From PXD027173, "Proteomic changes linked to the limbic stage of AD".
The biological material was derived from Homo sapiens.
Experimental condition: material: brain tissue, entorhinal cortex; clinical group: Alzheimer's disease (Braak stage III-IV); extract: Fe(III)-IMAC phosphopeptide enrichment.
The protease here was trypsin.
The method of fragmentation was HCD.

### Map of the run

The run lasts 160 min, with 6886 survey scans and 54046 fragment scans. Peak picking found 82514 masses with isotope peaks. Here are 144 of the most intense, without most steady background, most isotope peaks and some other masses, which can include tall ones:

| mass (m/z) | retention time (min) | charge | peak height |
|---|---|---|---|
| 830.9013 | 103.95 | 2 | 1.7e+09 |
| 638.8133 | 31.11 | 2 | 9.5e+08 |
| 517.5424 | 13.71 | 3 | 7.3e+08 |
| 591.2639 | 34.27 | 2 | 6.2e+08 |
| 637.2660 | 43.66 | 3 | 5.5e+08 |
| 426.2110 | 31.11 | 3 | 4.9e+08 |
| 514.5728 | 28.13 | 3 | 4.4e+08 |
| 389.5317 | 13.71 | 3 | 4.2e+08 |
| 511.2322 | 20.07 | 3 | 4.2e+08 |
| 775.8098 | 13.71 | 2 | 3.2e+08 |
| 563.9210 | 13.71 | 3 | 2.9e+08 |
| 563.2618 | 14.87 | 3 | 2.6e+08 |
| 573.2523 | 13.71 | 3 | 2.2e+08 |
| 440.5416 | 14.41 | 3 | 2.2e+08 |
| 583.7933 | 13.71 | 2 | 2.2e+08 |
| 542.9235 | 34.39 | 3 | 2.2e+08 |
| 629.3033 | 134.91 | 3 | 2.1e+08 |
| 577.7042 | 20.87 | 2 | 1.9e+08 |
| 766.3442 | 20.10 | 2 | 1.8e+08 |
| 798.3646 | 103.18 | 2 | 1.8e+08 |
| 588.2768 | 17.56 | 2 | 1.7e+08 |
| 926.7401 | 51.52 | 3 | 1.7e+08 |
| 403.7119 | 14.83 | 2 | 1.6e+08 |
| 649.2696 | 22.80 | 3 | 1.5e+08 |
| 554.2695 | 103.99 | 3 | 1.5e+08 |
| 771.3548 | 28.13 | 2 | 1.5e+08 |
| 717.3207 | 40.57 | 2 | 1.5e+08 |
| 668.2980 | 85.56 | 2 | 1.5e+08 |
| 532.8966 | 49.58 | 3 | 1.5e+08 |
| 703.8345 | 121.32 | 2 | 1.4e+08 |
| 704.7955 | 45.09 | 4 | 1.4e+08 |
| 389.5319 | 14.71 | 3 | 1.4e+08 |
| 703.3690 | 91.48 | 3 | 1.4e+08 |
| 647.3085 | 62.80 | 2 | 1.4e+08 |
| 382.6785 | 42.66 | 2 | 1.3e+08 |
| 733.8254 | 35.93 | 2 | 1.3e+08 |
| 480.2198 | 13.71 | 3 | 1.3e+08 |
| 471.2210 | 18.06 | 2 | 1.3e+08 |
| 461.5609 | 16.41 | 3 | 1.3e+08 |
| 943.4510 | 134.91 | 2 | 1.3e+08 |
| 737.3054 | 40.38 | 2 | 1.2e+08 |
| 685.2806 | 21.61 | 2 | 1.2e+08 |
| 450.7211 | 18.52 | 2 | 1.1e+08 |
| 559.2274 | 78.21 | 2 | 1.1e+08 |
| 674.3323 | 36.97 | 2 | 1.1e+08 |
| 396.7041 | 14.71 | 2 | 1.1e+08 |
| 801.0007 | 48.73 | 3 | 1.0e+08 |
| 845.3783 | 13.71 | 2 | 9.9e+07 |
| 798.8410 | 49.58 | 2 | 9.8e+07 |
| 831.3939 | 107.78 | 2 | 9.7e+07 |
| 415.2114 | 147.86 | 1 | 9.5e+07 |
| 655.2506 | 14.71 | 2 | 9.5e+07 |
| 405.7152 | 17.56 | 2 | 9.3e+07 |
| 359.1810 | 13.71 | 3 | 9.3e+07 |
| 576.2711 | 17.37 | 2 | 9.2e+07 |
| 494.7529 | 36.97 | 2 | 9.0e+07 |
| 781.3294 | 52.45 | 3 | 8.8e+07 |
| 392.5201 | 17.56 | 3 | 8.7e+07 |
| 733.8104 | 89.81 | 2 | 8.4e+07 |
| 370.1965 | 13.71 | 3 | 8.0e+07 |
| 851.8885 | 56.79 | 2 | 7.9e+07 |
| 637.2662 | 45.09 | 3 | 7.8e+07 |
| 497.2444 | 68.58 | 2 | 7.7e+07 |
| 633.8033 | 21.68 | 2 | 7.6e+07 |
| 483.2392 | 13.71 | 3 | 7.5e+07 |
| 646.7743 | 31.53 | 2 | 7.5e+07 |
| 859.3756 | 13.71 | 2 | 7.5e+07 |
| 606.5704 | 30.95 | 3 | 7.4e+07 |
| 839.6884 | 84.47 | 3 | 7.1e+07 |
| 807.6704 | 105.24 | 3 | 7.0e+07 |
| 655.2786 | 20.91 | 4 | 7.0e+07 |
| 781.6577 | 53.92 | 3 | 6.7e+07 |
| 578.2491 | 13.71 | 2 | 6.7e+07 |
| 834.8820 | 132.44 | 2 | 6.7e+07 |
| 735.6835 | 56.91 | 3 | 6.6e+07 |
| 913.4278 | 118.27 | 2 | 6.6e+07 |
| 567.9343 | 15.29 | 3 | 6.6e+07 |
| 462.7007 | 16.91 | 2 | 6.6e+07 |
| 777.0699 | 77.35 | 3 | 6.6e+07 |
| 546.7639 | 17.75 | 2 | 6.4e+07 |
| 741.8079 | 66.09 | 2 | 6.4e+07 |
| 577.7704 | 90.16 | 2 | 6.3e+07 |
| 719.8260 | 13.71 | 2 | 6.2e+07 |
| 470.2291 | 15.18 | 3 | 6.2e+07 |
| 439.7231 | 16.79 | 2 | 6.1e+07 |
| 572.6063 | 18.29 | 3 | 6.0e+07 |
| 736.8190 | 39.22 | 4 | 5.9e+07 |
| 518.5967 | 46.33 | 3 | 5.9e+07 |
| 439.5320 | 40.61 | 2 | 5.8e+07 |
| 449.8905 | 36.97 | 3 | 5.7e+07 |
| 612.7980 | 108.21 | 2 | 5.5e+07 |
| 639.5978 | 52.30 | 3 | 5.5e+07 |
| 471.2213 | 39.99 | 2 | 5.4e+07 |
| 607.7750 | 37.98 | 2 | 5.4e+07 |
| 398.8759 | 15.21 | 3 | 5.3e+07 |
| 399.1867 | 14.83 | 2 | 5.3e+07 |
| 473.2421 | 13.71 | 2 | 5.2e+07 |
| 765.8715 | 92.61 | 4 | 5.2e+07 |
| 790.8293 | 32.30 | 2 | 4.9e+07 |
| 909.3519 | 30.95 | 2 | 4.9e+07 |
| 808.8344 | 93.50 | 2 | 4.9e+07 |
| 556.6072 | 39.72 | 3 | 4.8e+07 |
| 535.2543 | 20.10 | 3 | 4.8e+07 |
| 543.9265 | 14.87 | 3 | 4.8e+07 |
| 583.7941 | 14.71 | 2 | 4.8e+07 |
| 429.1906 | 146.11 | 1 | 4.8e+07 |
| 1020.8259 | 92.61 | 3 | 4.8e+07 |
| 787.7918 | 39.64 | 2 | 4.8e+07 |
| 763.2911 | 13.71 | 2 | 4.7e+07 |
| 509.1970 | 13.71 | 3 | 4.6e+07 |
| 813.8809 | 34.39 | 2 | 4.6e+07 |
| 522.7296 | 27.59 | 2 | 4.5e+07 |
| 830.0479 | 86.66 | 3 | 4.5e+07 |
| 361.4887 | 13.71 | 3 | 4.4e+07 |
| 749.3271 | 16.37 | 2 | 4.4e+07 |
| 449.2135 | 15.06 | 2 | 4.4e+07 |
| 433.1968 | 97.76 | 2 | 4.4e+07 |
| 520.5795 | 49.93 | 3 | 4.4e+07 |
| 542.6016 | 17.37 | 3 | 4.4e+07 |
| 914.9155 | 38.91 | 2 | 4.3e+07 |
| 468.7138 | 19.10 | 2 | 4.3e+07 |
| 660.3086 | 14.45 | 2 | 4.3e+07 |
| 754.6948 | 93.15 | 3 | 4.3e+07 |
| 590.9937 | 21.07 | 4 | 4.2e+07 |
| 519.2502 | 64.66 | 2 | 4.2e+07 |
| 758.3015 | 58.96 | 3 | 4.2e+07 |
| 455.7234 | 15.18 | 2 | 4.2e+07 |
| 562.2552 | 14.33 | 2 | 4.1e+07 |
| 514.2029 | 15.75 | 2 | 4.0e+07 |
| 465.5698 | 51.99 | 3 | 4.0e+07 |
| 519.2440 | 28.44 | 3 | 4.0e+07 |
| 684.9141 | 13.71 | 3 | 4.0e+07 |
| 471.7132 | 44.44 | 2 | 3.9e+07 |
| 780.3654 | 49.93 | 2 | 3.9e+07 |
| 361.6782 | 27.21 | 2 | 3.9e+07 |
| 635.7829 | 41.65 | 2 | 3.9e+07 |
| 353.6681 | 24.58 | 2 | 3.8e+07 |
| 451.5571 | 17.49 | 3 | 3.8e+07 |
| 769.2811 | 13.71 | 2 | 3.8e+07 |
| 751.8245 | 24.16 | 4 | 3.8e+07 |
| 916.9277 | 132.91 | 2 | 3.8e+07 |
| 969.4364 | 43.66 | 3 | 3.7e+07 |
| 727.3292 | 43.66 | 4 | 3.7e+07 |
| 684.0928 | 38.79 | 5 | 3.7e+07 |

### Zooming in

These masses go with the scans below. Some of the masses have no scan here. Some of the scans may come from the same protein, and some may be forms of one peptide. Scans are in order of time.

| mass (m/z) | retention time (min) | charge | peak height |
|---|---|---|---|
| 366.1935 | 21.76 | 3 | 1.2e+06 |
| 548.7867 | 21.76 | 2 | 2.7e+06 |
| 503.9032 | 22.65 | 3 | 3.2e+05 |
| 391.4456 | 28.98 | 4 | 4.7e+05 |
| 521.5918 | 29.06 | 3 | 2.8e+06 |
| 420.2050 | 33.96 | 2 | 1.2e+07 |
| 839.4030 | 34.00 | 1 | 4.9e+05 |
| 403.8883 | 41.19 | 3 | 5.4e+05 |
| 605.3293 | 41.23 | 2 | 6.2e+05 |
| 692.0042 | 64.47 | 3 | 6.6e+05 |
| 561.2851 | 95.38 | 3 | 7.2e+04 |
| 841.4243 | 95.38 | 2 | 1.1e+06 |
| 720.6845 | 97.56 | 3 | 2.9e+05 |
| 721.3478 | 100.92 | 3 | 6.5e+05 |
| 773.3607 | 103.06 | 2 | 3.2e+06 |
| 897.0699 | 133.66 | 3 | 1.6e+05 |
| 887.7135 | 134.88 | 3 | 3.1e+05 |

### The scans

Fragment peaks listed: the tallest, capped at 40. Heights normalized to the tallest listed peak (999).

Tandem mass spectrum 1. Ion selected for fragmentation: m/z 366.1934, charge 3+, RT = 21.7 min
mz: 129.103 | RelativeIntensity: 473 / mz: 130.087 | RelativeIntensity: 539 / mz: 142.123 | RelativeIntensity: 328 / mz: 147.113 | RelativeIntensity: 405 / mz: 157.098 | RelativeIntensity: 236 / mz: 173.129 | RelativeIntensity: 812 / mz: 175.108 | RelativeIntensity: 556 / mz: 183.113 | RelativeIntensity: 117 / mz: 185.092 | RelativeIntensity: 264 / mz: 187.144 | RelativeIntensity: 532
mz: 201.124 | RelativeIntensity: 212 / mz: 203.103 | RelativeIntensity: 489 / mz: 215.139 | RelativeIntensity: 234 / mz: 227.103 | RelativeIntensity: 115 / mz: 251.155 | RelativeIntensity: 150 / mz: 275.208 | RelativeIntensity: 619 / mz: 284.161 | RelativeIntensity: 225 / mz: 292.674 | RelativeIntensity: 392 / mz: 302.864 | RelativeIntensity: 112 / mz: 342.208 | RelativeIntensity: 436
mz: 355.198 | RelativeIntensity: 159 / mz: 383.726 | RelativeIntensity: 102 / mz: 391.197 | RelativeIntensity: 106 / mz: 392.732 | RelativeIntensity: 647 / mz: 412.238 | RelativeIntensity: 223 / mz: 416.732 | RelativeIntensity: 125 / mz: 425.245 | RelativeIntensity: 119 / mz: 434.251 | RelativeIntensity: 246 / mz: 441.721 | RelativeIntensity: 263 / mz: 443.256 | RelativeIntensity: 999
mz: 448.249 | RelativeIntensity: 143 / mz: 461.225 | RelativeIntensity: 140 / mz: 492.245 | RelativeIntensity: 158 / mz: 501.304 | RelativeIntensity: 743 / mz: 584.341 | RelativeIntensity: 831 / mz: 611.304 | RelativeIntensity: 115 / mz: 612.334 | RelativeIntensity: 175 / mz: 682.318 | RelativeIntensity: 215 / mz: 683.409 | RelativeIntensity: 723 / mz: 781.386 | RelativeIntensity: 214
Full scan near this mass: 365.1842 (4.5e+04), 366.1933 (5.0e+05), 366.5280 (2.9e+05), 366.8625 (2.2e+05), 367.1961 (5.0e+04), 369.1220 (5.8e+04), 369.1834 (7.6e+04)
Ions assigned: 147.113: y1+ +K, 275.208: y2+ +K, 501.304: y4+ +PE, 251.155: y4++, 682.318: y5+ +T(+79.97), 781.386: y6+ +V, 391.197: y6++, 441.721: y7++ +T, 492.245: y8++ +T, 215.139: b2+ +IT, 129.103: y1-H2O+, 130.087: y1-NH3+, 584.341: y5-H3PO4+, 292.674: y5-H3PO4++, 683.409: y6-H3PO4+, 342.208: y6-H3PO4++, 392.732: y7-H3PO4++, 443.256: y8-H3PO4++, 187.144: a2+, 173.129: int(TV-CO), 175.108: int(TT-CO), 183.113: int(TV-H2O), 185.092: int(TT-H2O), 201.124: int(TV), 203.103: int(TT), 227.103: int(PE), 355.198: int(PEK)
Peptide candidates:
* ITTVT(+79.97)PEKK	99%

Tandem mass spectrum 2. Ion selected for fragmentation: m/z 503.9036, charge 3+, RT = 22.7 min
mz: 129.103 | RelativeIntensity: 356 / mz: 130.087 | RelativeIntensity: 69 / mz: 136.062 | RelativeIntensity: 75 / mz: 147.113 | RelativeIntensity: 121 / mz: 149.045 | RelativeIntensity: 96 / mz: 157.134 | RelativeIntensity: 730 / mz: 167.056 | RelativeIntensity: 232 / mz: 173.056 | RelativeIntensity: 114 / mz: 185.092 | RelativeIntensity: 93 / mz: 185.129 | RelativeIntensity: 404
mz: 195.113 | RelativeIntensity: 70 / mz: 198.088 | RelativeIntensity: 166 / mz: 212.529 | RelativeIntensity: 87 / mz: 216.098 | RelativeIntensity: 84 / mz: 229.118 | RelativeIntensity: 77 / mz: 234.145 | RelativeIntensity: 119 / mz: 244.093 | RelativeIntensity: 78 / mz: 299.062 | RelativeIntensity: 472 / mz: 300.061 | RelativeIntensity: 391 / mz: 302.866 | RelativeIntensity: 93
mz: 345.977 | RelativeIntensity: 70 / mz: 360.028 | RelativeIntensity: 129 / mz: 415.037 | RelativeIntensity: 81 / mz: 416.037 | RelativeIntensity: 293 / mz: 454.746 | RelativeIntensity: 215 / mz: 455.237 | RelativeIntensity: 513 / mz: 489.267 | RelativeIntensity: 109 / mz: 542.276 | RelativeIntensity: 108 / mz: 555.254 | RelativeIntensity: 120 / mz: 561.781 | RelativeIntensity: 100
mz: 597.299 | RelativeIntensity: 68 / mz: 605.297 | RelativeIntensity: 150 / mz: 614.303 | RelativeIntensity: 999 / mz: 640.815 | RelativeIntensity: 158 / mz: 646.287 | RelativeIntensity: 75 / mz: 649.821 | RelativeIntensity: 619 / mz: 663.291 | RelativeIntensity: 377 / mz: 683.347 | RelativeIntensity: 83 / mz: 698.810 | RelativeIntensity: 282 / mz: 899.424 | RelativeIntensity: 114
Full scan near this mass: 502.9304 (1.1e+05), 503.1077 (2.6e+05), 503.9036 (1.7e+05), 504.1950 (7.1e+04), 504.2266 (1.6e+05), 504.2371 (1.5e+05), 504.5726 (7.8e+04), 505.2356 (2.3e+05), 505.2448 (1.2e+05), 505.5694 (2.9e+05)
Ions assigned: 234.145: y2+ +KS, 663.291: y12++, 698.810: y13++ +A, 185.129: b2+ +LA, 555.254: y5-H3PO4+, 683.347: y6-H3PO4+, 899.424: y8-H3PO4+, 542.276: y10-H3PO4++, 614.303: y12-H3PO4++, 649.821: y13-H3PO4++, 157.134: a2+, 198.088: int(AGS-H2O), 216.098: int(AGS)
Peptide candidates:
* LAGSALTDKHS(+79.97)DKS	95%

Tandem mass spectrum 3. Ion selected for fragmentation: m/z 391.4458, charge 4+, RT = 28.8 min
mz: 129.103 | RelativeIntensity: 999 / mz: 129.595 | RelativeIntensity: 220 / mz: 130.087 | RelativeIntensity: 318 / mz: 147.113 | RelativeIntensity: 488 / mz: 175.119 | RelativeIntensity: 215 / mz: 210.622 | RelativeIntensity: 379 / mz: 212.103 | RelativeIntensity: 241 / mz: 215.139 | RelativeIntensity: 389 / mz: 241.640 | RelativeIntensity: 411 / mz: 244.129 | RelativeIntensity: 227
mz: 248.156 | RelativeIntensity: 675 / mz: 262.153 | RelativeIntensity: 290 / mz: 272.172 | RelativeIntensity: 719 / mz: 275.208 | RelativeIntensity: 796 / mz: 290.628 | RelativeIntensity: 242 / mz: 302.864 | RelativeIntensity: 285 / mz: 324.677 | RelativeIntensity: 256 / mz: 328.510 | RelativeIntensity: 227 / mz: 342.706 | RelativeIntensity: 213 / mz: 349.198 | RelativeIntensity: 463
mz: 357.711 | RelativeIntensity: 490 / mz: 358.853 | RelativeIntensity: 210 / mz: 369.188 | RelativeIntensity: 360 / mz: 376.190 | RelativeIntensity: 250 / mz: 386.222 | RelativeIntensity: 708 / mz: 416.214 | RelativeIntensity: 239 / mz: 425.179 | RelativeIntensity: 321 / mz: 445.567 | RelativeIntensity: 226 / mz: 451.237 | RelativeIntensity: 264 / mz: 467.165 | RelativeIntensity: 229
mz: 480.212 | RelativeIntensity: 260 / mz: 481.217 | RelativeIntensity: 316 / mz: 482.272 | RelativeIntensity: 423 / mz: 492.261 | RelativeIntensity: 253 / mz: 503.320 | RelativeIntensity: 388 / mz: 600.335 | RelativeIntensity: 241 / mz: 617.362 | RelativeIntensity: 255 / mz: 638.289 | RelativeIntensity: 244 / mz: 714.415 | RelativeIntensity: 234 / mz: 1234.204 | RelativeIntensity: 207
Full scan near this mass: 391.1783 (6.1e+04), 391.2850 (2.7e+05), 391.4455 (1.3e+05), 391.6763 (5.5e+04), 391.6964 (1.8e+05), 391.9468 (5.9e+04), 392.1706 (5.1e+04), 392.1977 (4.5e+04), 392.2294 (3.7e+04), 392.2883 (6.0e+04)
Ions assigned: 147.113: y1+ +K, 275.208: y2+ +K, 503.320: y4+ +ID, 617.362: y5+ +N, 714.415: y6+ +P, 357.711: y6++, 386.222: y7++ +G, 492.261: y9++ +PN(+0.98), 328.510: y9+++, 290.628: b4++, 425.179: b7++ +PN(+0.98)G, 129.103: y1-H2O+, 130.087: y1-NH3+, 129.595: y2-NH3++, 600.335: y5-NH3+, 349.198: y6-NH3++, 482.272: b4-H3PO4+, 241.640: b4-H3PO4++, 376.190: b7-H3PO4++, 215.139: a2+, 212.103: int(PN), 244.129: int(DK), 467.165: int(ERT(+79.97))
Peptide candidates:
* LERT(+79.97)PN(+0.98)GPNIDKK	90%

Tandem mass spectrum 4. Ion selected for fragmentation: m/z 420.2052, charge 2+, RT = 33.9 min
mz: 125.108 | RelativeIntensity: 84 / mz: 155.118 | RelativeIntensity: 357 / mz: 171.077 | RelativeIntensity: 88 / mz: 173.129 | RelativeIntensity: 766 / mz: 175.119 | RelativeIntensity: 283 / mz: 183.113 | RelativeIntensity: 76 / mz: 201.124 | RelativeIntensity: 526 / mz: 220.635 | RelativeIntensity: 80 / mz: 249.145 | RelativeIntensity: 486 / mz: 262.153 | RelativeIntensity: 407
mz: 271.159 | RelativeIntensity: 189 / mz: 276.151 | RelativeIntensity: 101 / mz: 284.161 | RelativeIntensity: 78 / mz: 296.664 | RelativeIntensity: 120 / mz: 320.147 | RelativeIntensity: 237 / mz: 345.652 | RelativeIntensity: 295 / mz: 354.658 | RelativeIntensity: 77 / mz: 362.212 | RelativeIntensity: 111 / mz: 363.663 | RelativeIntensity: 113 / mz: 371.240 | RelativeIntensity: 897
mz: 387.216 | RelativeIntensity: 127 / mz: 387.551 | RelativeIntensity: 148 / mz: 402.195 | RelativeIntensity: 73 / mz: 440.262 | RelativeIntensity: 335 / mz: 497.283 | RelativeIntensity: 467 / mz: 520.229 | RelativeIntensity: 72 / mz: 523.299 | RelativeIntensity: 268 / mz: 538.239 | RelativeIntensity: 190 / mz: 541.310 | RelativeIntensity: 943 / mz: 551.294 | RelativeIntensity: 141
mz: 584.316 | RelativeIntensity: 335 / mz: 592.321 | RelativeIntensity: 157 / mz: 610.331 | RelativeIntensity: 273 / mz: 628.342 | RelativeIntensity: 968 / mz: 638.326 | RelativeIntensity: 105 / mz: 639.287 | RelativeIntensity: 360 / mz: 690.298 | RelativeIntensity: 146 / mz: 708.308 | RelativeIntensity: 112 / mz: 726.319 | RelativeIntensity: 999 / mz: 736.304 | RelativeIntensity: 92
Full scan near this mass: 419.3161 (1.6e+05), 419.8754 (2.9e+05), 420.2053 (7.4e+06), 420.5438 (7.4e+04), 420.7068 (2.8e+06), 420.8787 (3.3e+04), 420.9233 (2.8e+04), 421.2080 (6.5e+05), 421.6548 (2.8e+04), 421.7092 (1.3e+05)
Ions assigned: 175.119: y1+ +R, 371.240: y3+ +PV, 538.239: y4+ +S(+79.97), 639.287: y5+ +T, 320.147: y5++, 726.319: y6+ +S, 363.663: y6++, 201.124: b2+ +LS, 440.262: y4-H3PO4+, 520.229: y4-H2O+, 220.635: y4-H3PO4++, 541.310: y5-H3PO4+, 271.159: y5-H3PO4++, 628.342: y6-H3PO4+, 708.308: y6-H2O+, 354.658: y6-H2O++, 183.113: b2-H2O+, 284.161: b3-H2O+, 173.129: a2+
Peptide candidates:
* LSTS(+79.97)PVR	99%

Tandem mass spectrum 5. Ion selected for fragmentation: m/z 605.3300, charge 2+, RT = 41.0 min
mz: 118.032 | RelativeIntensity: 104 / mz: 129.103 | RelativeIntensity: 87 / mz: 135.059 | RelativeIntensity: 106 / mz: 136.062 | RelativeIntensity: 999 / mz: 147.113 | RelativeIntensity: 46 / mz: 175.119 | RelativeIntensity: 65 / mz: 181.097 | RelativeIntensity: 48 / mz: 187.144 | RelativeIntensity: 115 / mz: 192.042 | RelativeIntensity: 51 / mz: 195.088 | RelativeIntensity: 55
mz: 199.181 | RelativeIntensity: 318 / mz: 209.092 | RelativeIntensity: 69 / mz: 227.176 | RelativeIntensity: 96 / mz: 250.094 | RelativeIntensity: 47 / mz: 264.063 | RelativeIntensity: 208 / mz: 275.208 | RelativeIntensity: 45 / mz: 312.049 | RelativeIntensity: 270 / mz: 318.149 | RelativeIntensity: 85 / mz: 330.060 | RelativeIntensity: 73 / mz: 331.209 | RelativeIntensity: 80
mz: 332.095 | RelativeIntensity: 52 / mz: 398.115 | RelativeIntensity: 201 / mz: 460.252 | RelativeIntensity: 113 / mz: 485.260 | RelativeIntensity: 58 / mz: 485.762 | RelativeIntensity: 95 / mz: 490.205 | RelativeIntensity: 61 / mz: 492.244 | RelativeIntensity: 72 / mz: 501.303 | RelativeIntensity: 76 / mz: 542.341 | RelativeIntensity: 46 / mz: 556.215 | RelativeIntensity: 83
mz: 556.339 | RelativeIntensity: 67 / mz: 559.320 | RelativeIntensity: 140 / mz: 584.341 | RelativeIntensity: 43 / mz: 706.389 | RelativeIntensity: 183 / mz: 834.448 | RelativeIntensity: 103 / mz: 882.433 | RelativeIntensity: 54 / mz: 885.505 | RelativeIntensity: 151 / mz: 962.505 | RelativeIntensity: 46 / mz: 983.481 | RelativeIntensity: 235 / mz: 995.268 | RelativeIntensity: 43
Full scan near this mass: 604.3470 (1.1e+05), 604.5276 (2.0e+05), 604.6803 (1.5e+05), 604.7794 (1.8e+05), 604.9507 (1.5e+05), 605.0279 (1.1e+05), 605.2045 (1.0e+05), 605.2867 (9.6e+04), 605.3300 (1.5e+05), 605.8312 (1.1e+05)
Against scan 1, this peptide measures about 113.09 Da heavier. The peaks in common include scan 1's y1+, y2+, y4+ and y8++.
Ions assigned: 147.113: y1+ +K, 275.208: y2+ +K, 501.303: y4+ +PE, 882.433: y7+ +TVT(+79.97), 983.481: y8+ +T, 492.244: y8++, 227.176: b2+ +LI, 129.103: y1-H2O+, 584.341: y5-H3PO4+, 885.505: y8-H3PO4+, 199.181: a2+, 556.339: prec-H3PO4++
Peptide candidates:
* LITTVT(+79.97)PEKK	95%

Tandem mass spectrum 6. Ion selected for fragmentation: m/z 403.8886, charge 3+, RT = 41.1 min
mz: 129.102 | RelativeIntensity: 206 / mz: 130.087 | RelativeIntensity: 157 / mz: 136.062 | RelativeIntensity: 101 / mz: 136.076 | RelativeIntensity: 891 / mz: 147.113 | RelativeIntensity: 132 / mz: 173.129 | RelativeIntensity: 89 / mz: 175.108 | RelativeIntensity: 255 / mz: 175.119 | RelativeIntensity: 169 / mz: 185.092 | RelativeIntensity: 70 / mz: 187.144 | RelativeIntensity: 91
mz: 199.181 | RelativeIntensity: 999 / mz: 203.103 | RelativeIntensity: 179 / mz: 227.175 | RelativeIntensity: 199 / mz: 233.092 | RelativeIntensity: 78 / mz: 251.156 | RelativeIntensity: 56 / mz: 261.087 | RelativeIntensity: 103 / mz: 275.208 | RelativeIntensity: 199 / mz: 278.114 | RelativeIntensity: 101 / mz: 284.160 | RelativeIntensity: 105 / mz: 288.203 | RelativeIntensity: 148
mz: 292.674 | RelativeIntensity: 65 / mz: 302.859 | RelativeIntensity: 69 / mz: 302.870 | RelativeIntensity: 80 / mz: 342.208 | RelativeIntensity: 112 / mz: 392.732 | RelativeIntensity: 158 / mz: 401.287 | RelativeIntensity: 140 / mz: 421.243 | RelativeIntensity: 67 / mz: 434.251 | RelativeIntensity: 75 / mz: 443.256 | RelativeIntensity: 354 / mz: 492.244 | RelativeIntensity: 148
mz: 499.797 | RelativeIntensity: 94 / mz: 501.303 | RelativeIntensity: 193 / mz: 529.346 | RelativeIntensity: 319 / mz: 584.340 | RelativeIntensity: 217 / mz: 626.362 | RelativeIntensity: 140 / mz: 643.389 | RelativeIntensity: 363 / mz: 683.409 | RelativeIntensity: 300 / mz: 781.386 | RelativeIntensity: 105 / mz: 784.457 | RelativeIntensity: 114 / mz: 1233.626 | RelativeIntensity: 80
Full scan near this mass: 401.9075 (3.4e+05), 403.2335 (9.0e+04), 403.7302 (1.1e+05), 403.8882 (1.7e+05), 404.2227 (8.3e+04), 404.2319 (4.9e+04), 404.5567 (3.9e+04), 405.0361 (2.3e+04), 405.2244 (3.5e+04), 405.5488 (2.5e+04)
The same neutral mass as scan 5, in a different charge state and at about the same time. Recurring here: scan 5's b2+, y1+, y2+, y4+ and y8++.
Ions assigned: 147.113: y1+ +K, 275.208: y2+ +K, 501.303: y4+ +PE, 251.156: y4++, 781.386: y6+ +VT(+79.97), 492.244: y8++ +TT, 227.175: b2+ +LI, 129.102: y1-H2O+, 130.087: y1-NH3+, 584.340: y5-H3PO4+, 292.674: y5-H3PO4++, 683.409: y6-H3PO4+, 342.208: y6-H3PO4++, 784.457: y7-H3PO4+, 392.732: y7-H3PO4++, 443.256: y8-H3PO4++, 499.797: y9-H3PO4++, 199.181: a2+, 175.108: int(TT-CO), 185.092: int(TT-H2O), 203.103: int(TT)
Peptide candidates:
* LITTVT(+79.97)PEKK	99%

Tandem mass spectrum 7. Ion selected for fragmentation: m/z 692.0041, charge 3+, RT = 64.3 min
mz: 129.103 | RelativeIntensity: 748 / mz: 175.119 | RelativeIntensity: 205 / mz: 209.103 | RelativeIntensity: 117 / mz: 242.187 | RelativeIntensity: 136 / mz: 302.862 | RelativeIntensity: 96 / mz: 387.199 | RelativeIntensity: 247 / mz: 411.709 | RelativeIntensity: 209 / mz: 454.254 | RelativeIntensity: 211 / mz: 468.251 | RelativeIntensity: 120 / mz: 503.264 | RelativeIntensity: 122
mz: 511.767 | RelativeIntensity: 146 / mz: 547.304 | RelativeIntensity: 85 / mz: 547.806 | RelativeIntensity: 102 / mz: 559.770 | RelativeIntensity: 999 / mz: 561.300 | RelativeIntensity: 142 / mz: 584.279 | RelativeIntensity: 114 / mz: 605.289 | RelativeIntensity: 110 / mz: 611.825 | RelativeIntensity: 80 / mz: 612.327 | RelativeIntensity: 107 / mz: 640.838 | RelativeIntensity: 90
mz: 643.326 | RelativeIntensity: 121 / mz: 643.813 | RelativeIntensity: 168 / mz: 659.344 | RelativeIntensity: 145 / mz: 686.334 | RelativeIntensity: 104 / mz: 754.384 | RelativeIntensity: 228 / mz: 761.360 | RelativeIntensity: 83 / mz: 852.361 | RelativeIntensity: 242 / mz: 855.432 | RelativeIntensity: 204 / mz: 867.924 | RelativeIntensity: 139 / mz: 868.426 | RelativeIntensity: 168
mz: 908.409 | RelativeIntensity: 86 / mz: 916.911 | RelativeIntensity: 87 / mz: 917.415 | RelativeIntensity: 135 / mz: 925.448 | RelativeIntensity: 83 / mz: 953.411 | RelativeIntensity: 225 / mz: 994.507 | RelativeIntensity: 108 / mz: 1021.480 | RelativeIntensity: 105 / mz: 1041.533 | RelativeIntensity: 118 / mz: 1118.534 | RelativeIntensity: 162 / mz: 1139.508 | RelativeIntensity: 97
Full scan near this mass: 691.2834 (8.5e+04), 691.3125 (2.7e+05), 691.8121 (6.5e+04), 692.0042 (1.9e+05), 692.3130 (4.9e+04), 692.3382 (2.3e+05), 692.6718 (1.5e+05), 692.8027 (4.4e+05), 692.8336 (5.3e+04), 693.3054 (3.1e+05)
Ions assigned: 175.119: y1+ +R, 387.199: y3+ +PD, 852.361: y7+, 953.411: y8+ +T, 1139.508: y10+ +SV, 916.911: y16++, 242.187: b2+ +LK, 411.709: b7++, 468.251: b8++ +I, 511.767: b9++ +S, 561.300: b10++ +V, 611.825: b11++ +T, 584.279: y5-H3PO4+, 754.384: y7-H3PO4+, 855.432: y8-H3PO4+, 1041.533: y10-H3PO4+, 867.924: y16-H3PO4++, 659.344: prec-H3PO4+++, 686.334: prec-NH3+++, 612.327: b11++ isotope, 868.426: y16-H3PO4++ isotope, 917.415: y16++ isotope
Peptide candidates:
* LKEEQHGISVTGLQS(+79.97)PDR	99%

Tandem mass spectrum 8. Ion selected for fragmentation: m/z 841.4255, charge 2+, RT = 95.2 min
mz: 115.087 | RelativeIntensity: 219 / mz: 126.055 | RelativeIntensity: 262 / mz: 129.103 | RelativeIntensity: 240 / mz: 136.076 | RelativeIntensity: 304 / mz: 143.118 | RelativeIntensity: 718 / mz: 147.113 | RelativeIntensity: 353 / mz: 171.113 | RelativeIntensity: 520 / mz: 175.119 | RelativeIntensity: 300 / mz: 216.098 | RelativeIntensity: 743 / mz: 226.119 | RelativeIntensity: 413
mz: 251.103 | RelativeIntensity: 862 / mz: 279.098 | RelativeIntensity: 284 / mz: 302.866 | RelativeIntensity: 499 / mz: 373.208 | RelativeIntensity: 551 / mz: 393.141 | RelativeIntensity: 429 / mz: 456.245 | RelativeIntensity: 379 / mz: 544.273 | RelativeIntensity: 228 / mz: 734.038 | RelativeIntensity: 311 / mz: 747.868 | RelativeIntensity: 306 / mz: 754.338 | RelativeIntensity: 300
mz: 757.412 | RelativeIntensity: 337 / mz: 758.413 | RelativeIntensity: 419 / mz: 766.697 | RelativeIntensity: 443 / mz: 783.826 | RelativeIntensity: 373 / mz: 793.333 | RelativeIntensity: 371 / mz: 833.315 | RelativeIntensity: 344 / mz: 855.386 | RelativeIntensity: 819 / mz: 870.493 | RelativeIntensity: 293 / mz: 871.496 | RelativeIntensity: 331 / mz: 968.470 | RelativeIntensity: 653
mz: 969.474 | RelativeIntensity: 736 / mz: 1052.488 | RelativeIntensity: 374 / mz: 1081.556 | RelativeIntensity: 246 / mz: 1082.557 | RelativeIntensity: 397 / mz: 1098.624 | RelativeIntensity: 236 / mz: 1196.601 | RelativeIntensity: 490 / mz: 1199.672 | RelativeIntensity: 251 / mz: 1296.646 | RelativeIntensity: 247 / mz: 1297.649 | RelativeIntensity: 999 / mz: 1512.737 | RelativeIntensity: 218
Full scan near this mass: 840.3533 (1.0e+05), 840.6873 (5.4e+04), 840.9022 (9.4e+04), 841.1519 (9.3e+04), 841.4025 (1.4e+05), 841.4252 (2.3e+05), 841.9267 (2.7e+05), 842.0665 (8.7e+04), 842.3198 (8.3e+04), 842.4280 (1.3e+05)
Ions assigned: 147.113: y1+ +K, 373.208: y3+ +PE, 754.338: y6+ +TVT(+79.97), 855.386: y7+ +T, 968.470: y8+ +I, 1081.556: y9+ +L, 1296.646: y11+ +TN, 171.113: b2+ +GI, 129.103: y1-H2O+, 456.245: y4-H3PO4+, 757.412: y7-H3PO4+, 870.493: y8-H3PO4+, 143.118: a2+, 969.474: y8+ isotope
Peptide candidates:
* GISQTNLITTVT(+79.97)PEK	98%

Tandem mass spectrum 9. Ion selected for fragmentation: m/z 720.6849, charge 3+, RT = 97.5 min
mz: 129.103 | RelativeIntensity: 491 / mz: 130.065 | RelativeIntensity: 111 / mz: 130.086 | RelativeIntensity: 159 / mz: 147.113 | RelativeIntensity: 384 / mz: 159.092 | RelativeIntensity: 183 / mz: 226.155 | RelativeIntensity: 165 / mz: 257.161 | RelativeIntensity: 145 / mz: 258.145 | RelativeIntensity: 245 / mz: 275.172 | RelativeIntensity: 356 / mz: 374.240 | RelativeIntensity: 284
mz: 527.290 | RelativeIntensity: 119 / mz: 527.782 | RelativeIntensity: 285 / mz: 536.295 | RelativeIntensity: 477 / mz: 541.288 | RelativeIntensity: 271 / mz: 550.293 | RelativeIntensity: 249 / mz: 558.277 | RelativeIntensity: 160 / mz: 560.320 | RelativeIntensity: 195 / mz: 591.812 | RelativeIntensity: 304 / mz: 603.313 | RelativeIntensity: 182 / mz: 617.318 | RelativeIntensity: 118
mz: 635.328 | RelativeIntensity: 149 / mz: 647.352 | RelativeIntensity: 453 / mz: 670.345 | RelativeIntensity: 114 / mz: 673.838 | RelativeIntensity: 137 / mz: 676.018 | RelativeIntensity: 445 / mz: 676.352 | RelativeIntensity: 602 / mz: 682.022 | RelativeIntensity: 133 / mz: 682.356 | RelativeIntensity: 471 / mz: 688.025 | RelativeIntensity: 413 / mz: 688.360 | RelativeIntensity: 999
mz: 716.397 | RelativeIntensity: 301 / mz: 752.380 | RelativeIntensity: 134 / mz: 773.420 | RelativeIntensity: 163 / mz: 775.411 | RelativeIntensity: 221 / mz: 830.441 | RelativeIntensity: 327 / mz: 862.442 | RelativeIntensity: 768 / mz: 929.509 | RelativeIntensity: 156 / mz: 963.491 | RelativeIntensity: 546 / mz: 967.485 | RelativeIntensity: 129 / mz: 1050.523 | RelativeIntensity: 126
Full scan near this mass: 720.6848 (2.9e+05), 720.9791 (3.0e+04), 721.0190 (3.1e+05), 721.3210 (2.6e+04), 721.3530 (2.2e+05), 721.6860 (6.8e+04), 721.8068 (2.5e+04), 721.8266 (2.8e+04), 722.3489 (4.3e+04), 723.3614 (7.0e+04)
Ions assigned: 147.113: y1+ +K, 275.172: y2+ +Q, 374.240: y3+ +V, 560.320: y4+ +W, 647.352: y5+ +S, 775.411: y6+ +Q, 862.442: y7+ +S, 963.491: y8+ +T, 1050.523: y9+ +S, 226.155: b2+ +KP, 603.313: b5+ +TEF, 716.397: b6+ +I, 773.420: b7+ +G, 830.441: b8+ +G, 929.509: b9+ +V, 129.103: y1-H2O+, 130.086: y1-NH3+, 257.161: y2-H2O+, 258.145: y2-NH3+, 673.838: y13-H3PO4++, 967.485: y18-H3PO4++, 550.293: b11-H3PO4++, 688.025: prec-H3PO4+++, 159.092: imm W, 688.360: prec-H3PO4+++ isotope
Peptide candidates:
* KPTEFIGGVT(+79.97)STSQSWVQK	95%

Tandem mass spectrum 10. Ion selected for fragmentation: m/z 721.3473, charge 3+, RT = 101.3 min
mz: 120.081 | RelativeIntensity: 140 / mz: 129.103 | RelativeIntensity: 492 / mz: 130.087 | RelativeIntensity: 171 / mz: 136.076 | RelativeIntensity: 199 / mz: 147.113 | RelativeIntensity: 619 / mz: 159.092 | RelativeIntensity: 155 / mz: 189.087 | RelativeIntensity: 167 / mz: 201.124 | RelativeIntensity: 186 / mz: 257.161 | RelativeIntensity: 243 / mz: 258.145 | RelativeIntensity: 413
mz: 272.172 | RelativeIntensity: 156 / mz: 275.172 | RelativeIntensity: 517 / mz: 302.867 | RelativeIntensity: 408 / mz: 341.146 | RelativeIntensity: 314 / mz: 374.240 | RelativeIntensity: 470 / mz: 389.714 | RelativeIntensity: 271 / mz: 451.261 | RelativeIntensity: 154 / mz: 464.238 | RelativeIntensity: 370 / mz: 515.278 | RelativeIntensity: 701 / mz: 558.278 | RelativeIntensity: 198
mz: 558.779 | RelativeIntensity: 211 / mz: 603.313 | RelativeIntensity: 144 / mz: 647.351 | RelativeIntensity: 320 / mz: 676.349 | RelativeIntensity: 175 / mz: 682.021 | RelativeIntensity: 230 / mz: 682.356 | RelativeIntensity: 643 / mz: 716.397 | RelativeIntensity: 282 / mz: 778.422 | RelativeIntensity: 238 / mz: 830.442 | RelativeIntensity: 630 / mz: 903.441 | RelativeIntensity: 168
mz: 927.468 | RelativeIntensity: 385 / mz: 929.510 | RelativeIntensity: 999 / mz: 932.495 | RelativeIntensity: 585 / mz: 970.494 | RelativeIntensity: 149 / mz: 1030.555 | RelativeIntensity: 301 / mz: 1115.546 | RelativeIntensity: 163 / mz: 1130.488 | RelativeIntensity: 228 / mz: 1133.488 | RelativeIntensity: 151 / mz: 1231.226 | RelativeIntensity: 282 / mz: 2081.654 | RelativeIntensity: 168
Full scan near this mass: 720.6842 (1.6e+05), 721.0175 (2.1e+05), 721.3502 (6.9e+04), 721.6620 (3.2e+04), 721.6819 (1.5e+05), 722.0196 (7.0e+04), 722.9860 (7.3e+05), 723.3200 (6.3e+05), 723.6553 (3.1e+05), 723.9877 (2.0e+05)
Ions assigned: 147.113: y1+ +K, 275.172: y2+ +Q, 374.240: y3+ +V, 647.351: y5+ +SW, 1130.488: y9+, 603.313: b5+, 716.397: b6+ +I, 830.442: b8+ +GG, 929.510: b9+ +V, 1030.555: b10+ +T, 129.103: y1-H2O+, 130.087: y1-NH3+, 257.161: y2-H2O+, 258.145: y2-NH3+, 189.087: int(TS), 201.124: int(VT), 120.081: imm F, 159.092: imm W
Peptide candidates:
* KPTEFIGGVTSTS(+79.97)QSWVQK as its M+2 isotope	45%
* KPTEFIGGVTST(+79.97)SQ(+0.98)SWVQK as its M+1 isotope	15%
* KPTEFIGGVTST(+79.97)SQSWVQK as its M+2 isotope	15%
* KPTEFIGGVTS(+79.97)TSQSWVQK as its M+2 isotope	15%

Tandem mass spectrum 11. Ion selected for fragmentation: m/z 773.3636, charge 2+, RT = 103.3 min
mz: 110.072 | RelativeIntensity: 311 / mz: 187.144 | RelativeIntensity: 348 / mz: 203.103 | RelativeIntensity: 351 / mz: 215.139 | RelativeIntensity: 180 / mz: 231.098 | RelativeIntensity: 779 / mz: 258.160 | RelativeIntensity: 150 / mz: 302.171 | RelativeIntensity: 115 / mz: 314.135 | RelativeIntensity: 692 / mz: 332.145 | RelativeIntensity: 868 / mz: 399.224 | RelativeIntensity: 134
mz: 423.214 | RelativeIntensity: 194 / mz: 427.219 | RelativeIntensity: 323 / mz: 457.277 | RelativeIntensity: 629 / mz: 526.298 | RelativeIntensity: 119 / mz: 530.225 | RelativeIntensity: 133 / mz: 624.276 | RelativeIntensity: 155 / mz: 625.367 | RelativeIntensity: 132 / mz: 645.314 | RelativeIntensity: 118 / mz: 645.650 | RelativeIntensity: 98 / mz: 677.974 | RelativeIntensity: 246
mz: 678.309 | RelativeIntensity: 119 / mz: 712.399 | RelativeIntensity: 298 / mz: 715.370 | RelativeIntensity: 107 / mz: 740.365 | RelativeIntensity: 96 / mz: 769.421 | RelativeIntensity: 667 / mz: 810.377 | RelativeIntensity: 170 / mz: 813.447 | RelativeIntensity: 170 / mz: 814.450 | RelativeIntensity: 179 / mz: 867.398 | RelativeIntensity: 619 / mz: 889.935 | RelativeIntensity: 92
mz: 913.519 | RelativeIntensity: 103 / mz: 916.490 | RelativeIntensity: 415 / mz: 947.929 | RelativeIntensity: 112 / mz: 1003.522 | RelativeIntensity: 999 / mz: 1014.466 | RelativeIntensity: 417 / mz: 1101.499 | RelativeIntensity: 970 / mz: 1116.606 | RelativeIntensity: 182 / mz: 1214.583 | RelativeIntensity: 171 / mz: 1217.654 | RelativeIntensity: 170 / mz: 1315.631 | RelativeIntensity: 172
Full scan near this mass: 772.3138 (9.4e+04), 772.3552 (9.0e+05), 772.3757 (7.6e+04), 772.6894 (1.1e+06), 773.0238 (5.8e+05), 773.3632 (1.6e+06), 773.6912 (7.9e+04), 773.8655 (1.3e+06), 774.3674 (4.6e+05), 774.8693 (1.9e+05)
Ions assigned: 457.277: y5+, 624.276: y6+ +S(+79.97), 810.377: y8+ +SV, 867.398: y9+ +G, 1014.466: y10+ +F, 1101.499: y11+ +S, 1214.583: y12+ +I, 1315.631: y13+ +T, 231.098: b2+ +TE, 332.145: b3+ +T, 526.298: y6-H3PO4+, 625.367: y7-H3PO4+, 712.399: y8-H3PO4+, 769.421: y9-H3PO4+, 916.490: y10-H3PO4+, 1003.522: y11-H3PO4+, 1116.606: y12-H3PO4+, 1217.654: y13-H3PO4+, 314.135: b3-H2O+, 427.219: b4-H2O+, 203.103: a2+, 187.144: int(TI-CO), 215.139: int(TI), 302.171: int(TIS)
Peptide candidates:
* TETISFGSVS(+79.97)PGGVK	99%

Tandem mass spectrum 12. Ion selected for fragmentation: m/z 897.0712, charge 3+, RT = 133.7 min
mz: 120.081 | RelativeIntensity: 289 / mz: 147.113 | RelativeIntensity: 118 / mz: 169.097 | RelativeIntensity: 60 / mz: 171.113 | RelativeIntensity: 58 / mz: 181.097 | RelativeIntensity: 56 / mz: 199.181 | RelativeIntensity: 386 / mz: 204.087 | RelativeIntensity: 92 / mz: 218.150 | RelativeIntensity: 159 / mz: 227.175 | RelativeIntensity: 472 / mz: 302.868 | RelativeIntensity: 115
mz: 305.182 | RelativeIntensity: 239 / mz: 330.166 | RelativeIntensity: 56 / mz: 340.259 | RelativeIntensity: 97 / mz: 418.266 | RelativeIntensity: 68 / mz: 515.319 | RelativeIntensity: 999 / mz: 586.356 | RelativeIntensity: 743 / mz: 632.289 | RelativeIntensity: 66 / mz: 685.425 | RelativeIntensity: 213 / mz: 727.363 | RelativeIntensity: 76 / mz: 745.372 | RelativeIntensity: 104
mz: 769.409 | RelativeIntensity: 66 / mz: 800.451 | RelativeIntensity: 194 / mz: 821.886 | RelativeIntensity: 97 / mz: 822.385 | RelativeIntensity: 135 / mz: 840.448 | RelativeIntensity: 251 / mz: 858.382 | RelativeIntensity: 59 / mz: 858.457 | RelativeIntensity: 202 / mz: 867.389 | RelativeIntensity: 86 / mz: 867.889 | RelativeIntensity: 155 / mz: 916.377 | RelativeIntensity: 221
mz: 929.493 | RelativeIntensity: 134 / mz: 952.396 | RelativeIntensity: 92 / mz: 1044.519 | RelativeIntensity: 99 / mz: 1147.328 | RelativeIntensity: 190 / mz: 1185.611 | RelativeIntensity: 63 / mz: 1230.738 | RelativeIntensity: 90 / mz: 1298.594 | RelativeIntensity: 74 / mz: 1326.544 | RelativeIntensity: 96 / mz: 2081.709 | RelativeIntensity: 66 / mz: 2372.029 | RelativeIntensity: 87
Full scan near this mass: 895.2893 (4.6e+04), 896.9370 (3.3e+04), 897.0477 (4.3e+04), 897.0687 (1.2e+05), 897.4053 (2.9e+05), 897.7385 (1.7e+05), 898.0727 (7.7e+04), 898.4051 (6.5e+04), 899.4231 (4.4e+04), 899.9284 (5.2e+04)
Ions assigned: 147.113: y1+ +K, 218.150: y2+ +A, 305.182: y3+ +S, 418.266: y4+ +L, 515.319: y5+ +P, 586.356: y6+ +A, 685.425: y7+ +V, 800.451: y8+ +D, 929.493: y9+ +E, 1044.519: y10+ +D, 1326.544: y12+ +S(+79.97)D, 916.377: y16++, 227.175: b2+ +LI, 340.259: b3+ +L, 858.457: b9+, 867.389: y16-H3PO4++, 769.409: b8-H2O+, 840.448: b9-H2O+, 1185.611: b12-H2O+, 199.181: a2+, 169.097: int(AP), 171.113: int(VA), 330.166: int(LTD), 120.081: imm F, 867.889: y16-H3PO4++ isotope
Peptide candidates:
* LILTDSGSAPTFC(+57.02)S(+79.97)DDEDVAPLSAK	95%

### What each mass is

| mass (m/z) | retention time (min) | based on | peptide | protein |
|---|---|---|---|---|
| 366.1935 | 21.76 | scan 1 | ITTVT(+79.97)PEKK | EPB41L3 |
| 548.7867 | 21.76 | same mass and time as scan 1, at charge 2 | ITTVT(+79.97)PEKK | EPB41L3 |
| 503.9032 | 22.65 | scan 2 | LAGSALTDKHS(+79.97)DKS | ARHGEF12 |
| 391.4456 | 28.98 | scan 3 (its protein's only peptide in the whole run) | LERT(+79.97)PN(+0.98)GPNIDKK | HSPH1 (rests on one peptide) |
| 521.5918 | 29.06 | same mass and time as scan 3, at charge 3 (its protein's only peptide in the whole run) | LERT(+79.97)PN(+0.98)GPNIDKK | HSPH1 (rests on one peptide) |
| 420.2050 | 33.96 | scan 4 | LSTS(+79.97)PVR | EPB41L3 |
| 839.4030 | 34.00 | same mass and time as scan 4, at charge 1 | LSTS(+79.97)PVR | EPB41L3 |
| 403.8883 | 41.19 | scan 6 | LITTVT(+79.97)PEKK | EPB41L3 |
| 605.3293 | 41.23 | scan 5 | LITTVT(+79.97)PEKK | EPB41L3 |
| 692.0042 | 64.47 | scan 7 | LKEEQHGISVTGLQS(+79.97)PDR | ARHGEF12 |
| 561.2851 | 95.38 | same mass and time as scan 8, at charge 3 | GISQTNLITTVT(+79.97)PEK | EPB41L3 |
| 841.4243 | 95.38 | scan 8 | GISQTNLITTVT(+79.97)PEK | EPB41L3 |
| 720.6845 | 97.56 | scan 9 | KPTEFIGGVT(+79.97)STSQSWVQK | EPB41L3 |
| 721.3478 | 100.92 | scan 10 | KPTEFIGGVTSTS(+79.97)QSWVQK as its M+2 isotope (modification uncertain) | EPB41L3 |
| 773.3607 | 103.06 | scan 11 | TETISFGSVS(+79.97)PGGVK | EPB41L3 |
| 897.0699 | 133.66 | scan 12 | LILTDSGSAPTFC(+57.02)S(+79.97)DDEDVAPLSAK | FAM193A |
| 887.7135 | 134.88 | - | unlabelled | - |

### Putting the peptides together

- Scans 1, 4, 5, 6, 8, 9, 10 and 11: 6 peptides of Band 4.1-like protein 3 (EPB41L3, Q9Y2J2). These scans cover residues 458-473, 759-765, 807-825 and 953-967 of its 1087 residues.
- Scans 2 and 7: 2 peptides of Rho guanine nucleotide exchange factor 12 (ARHGEF12, Q9NZN5). These scans cover residues 1162-1179 and 1531-1544 of its 1544 residues.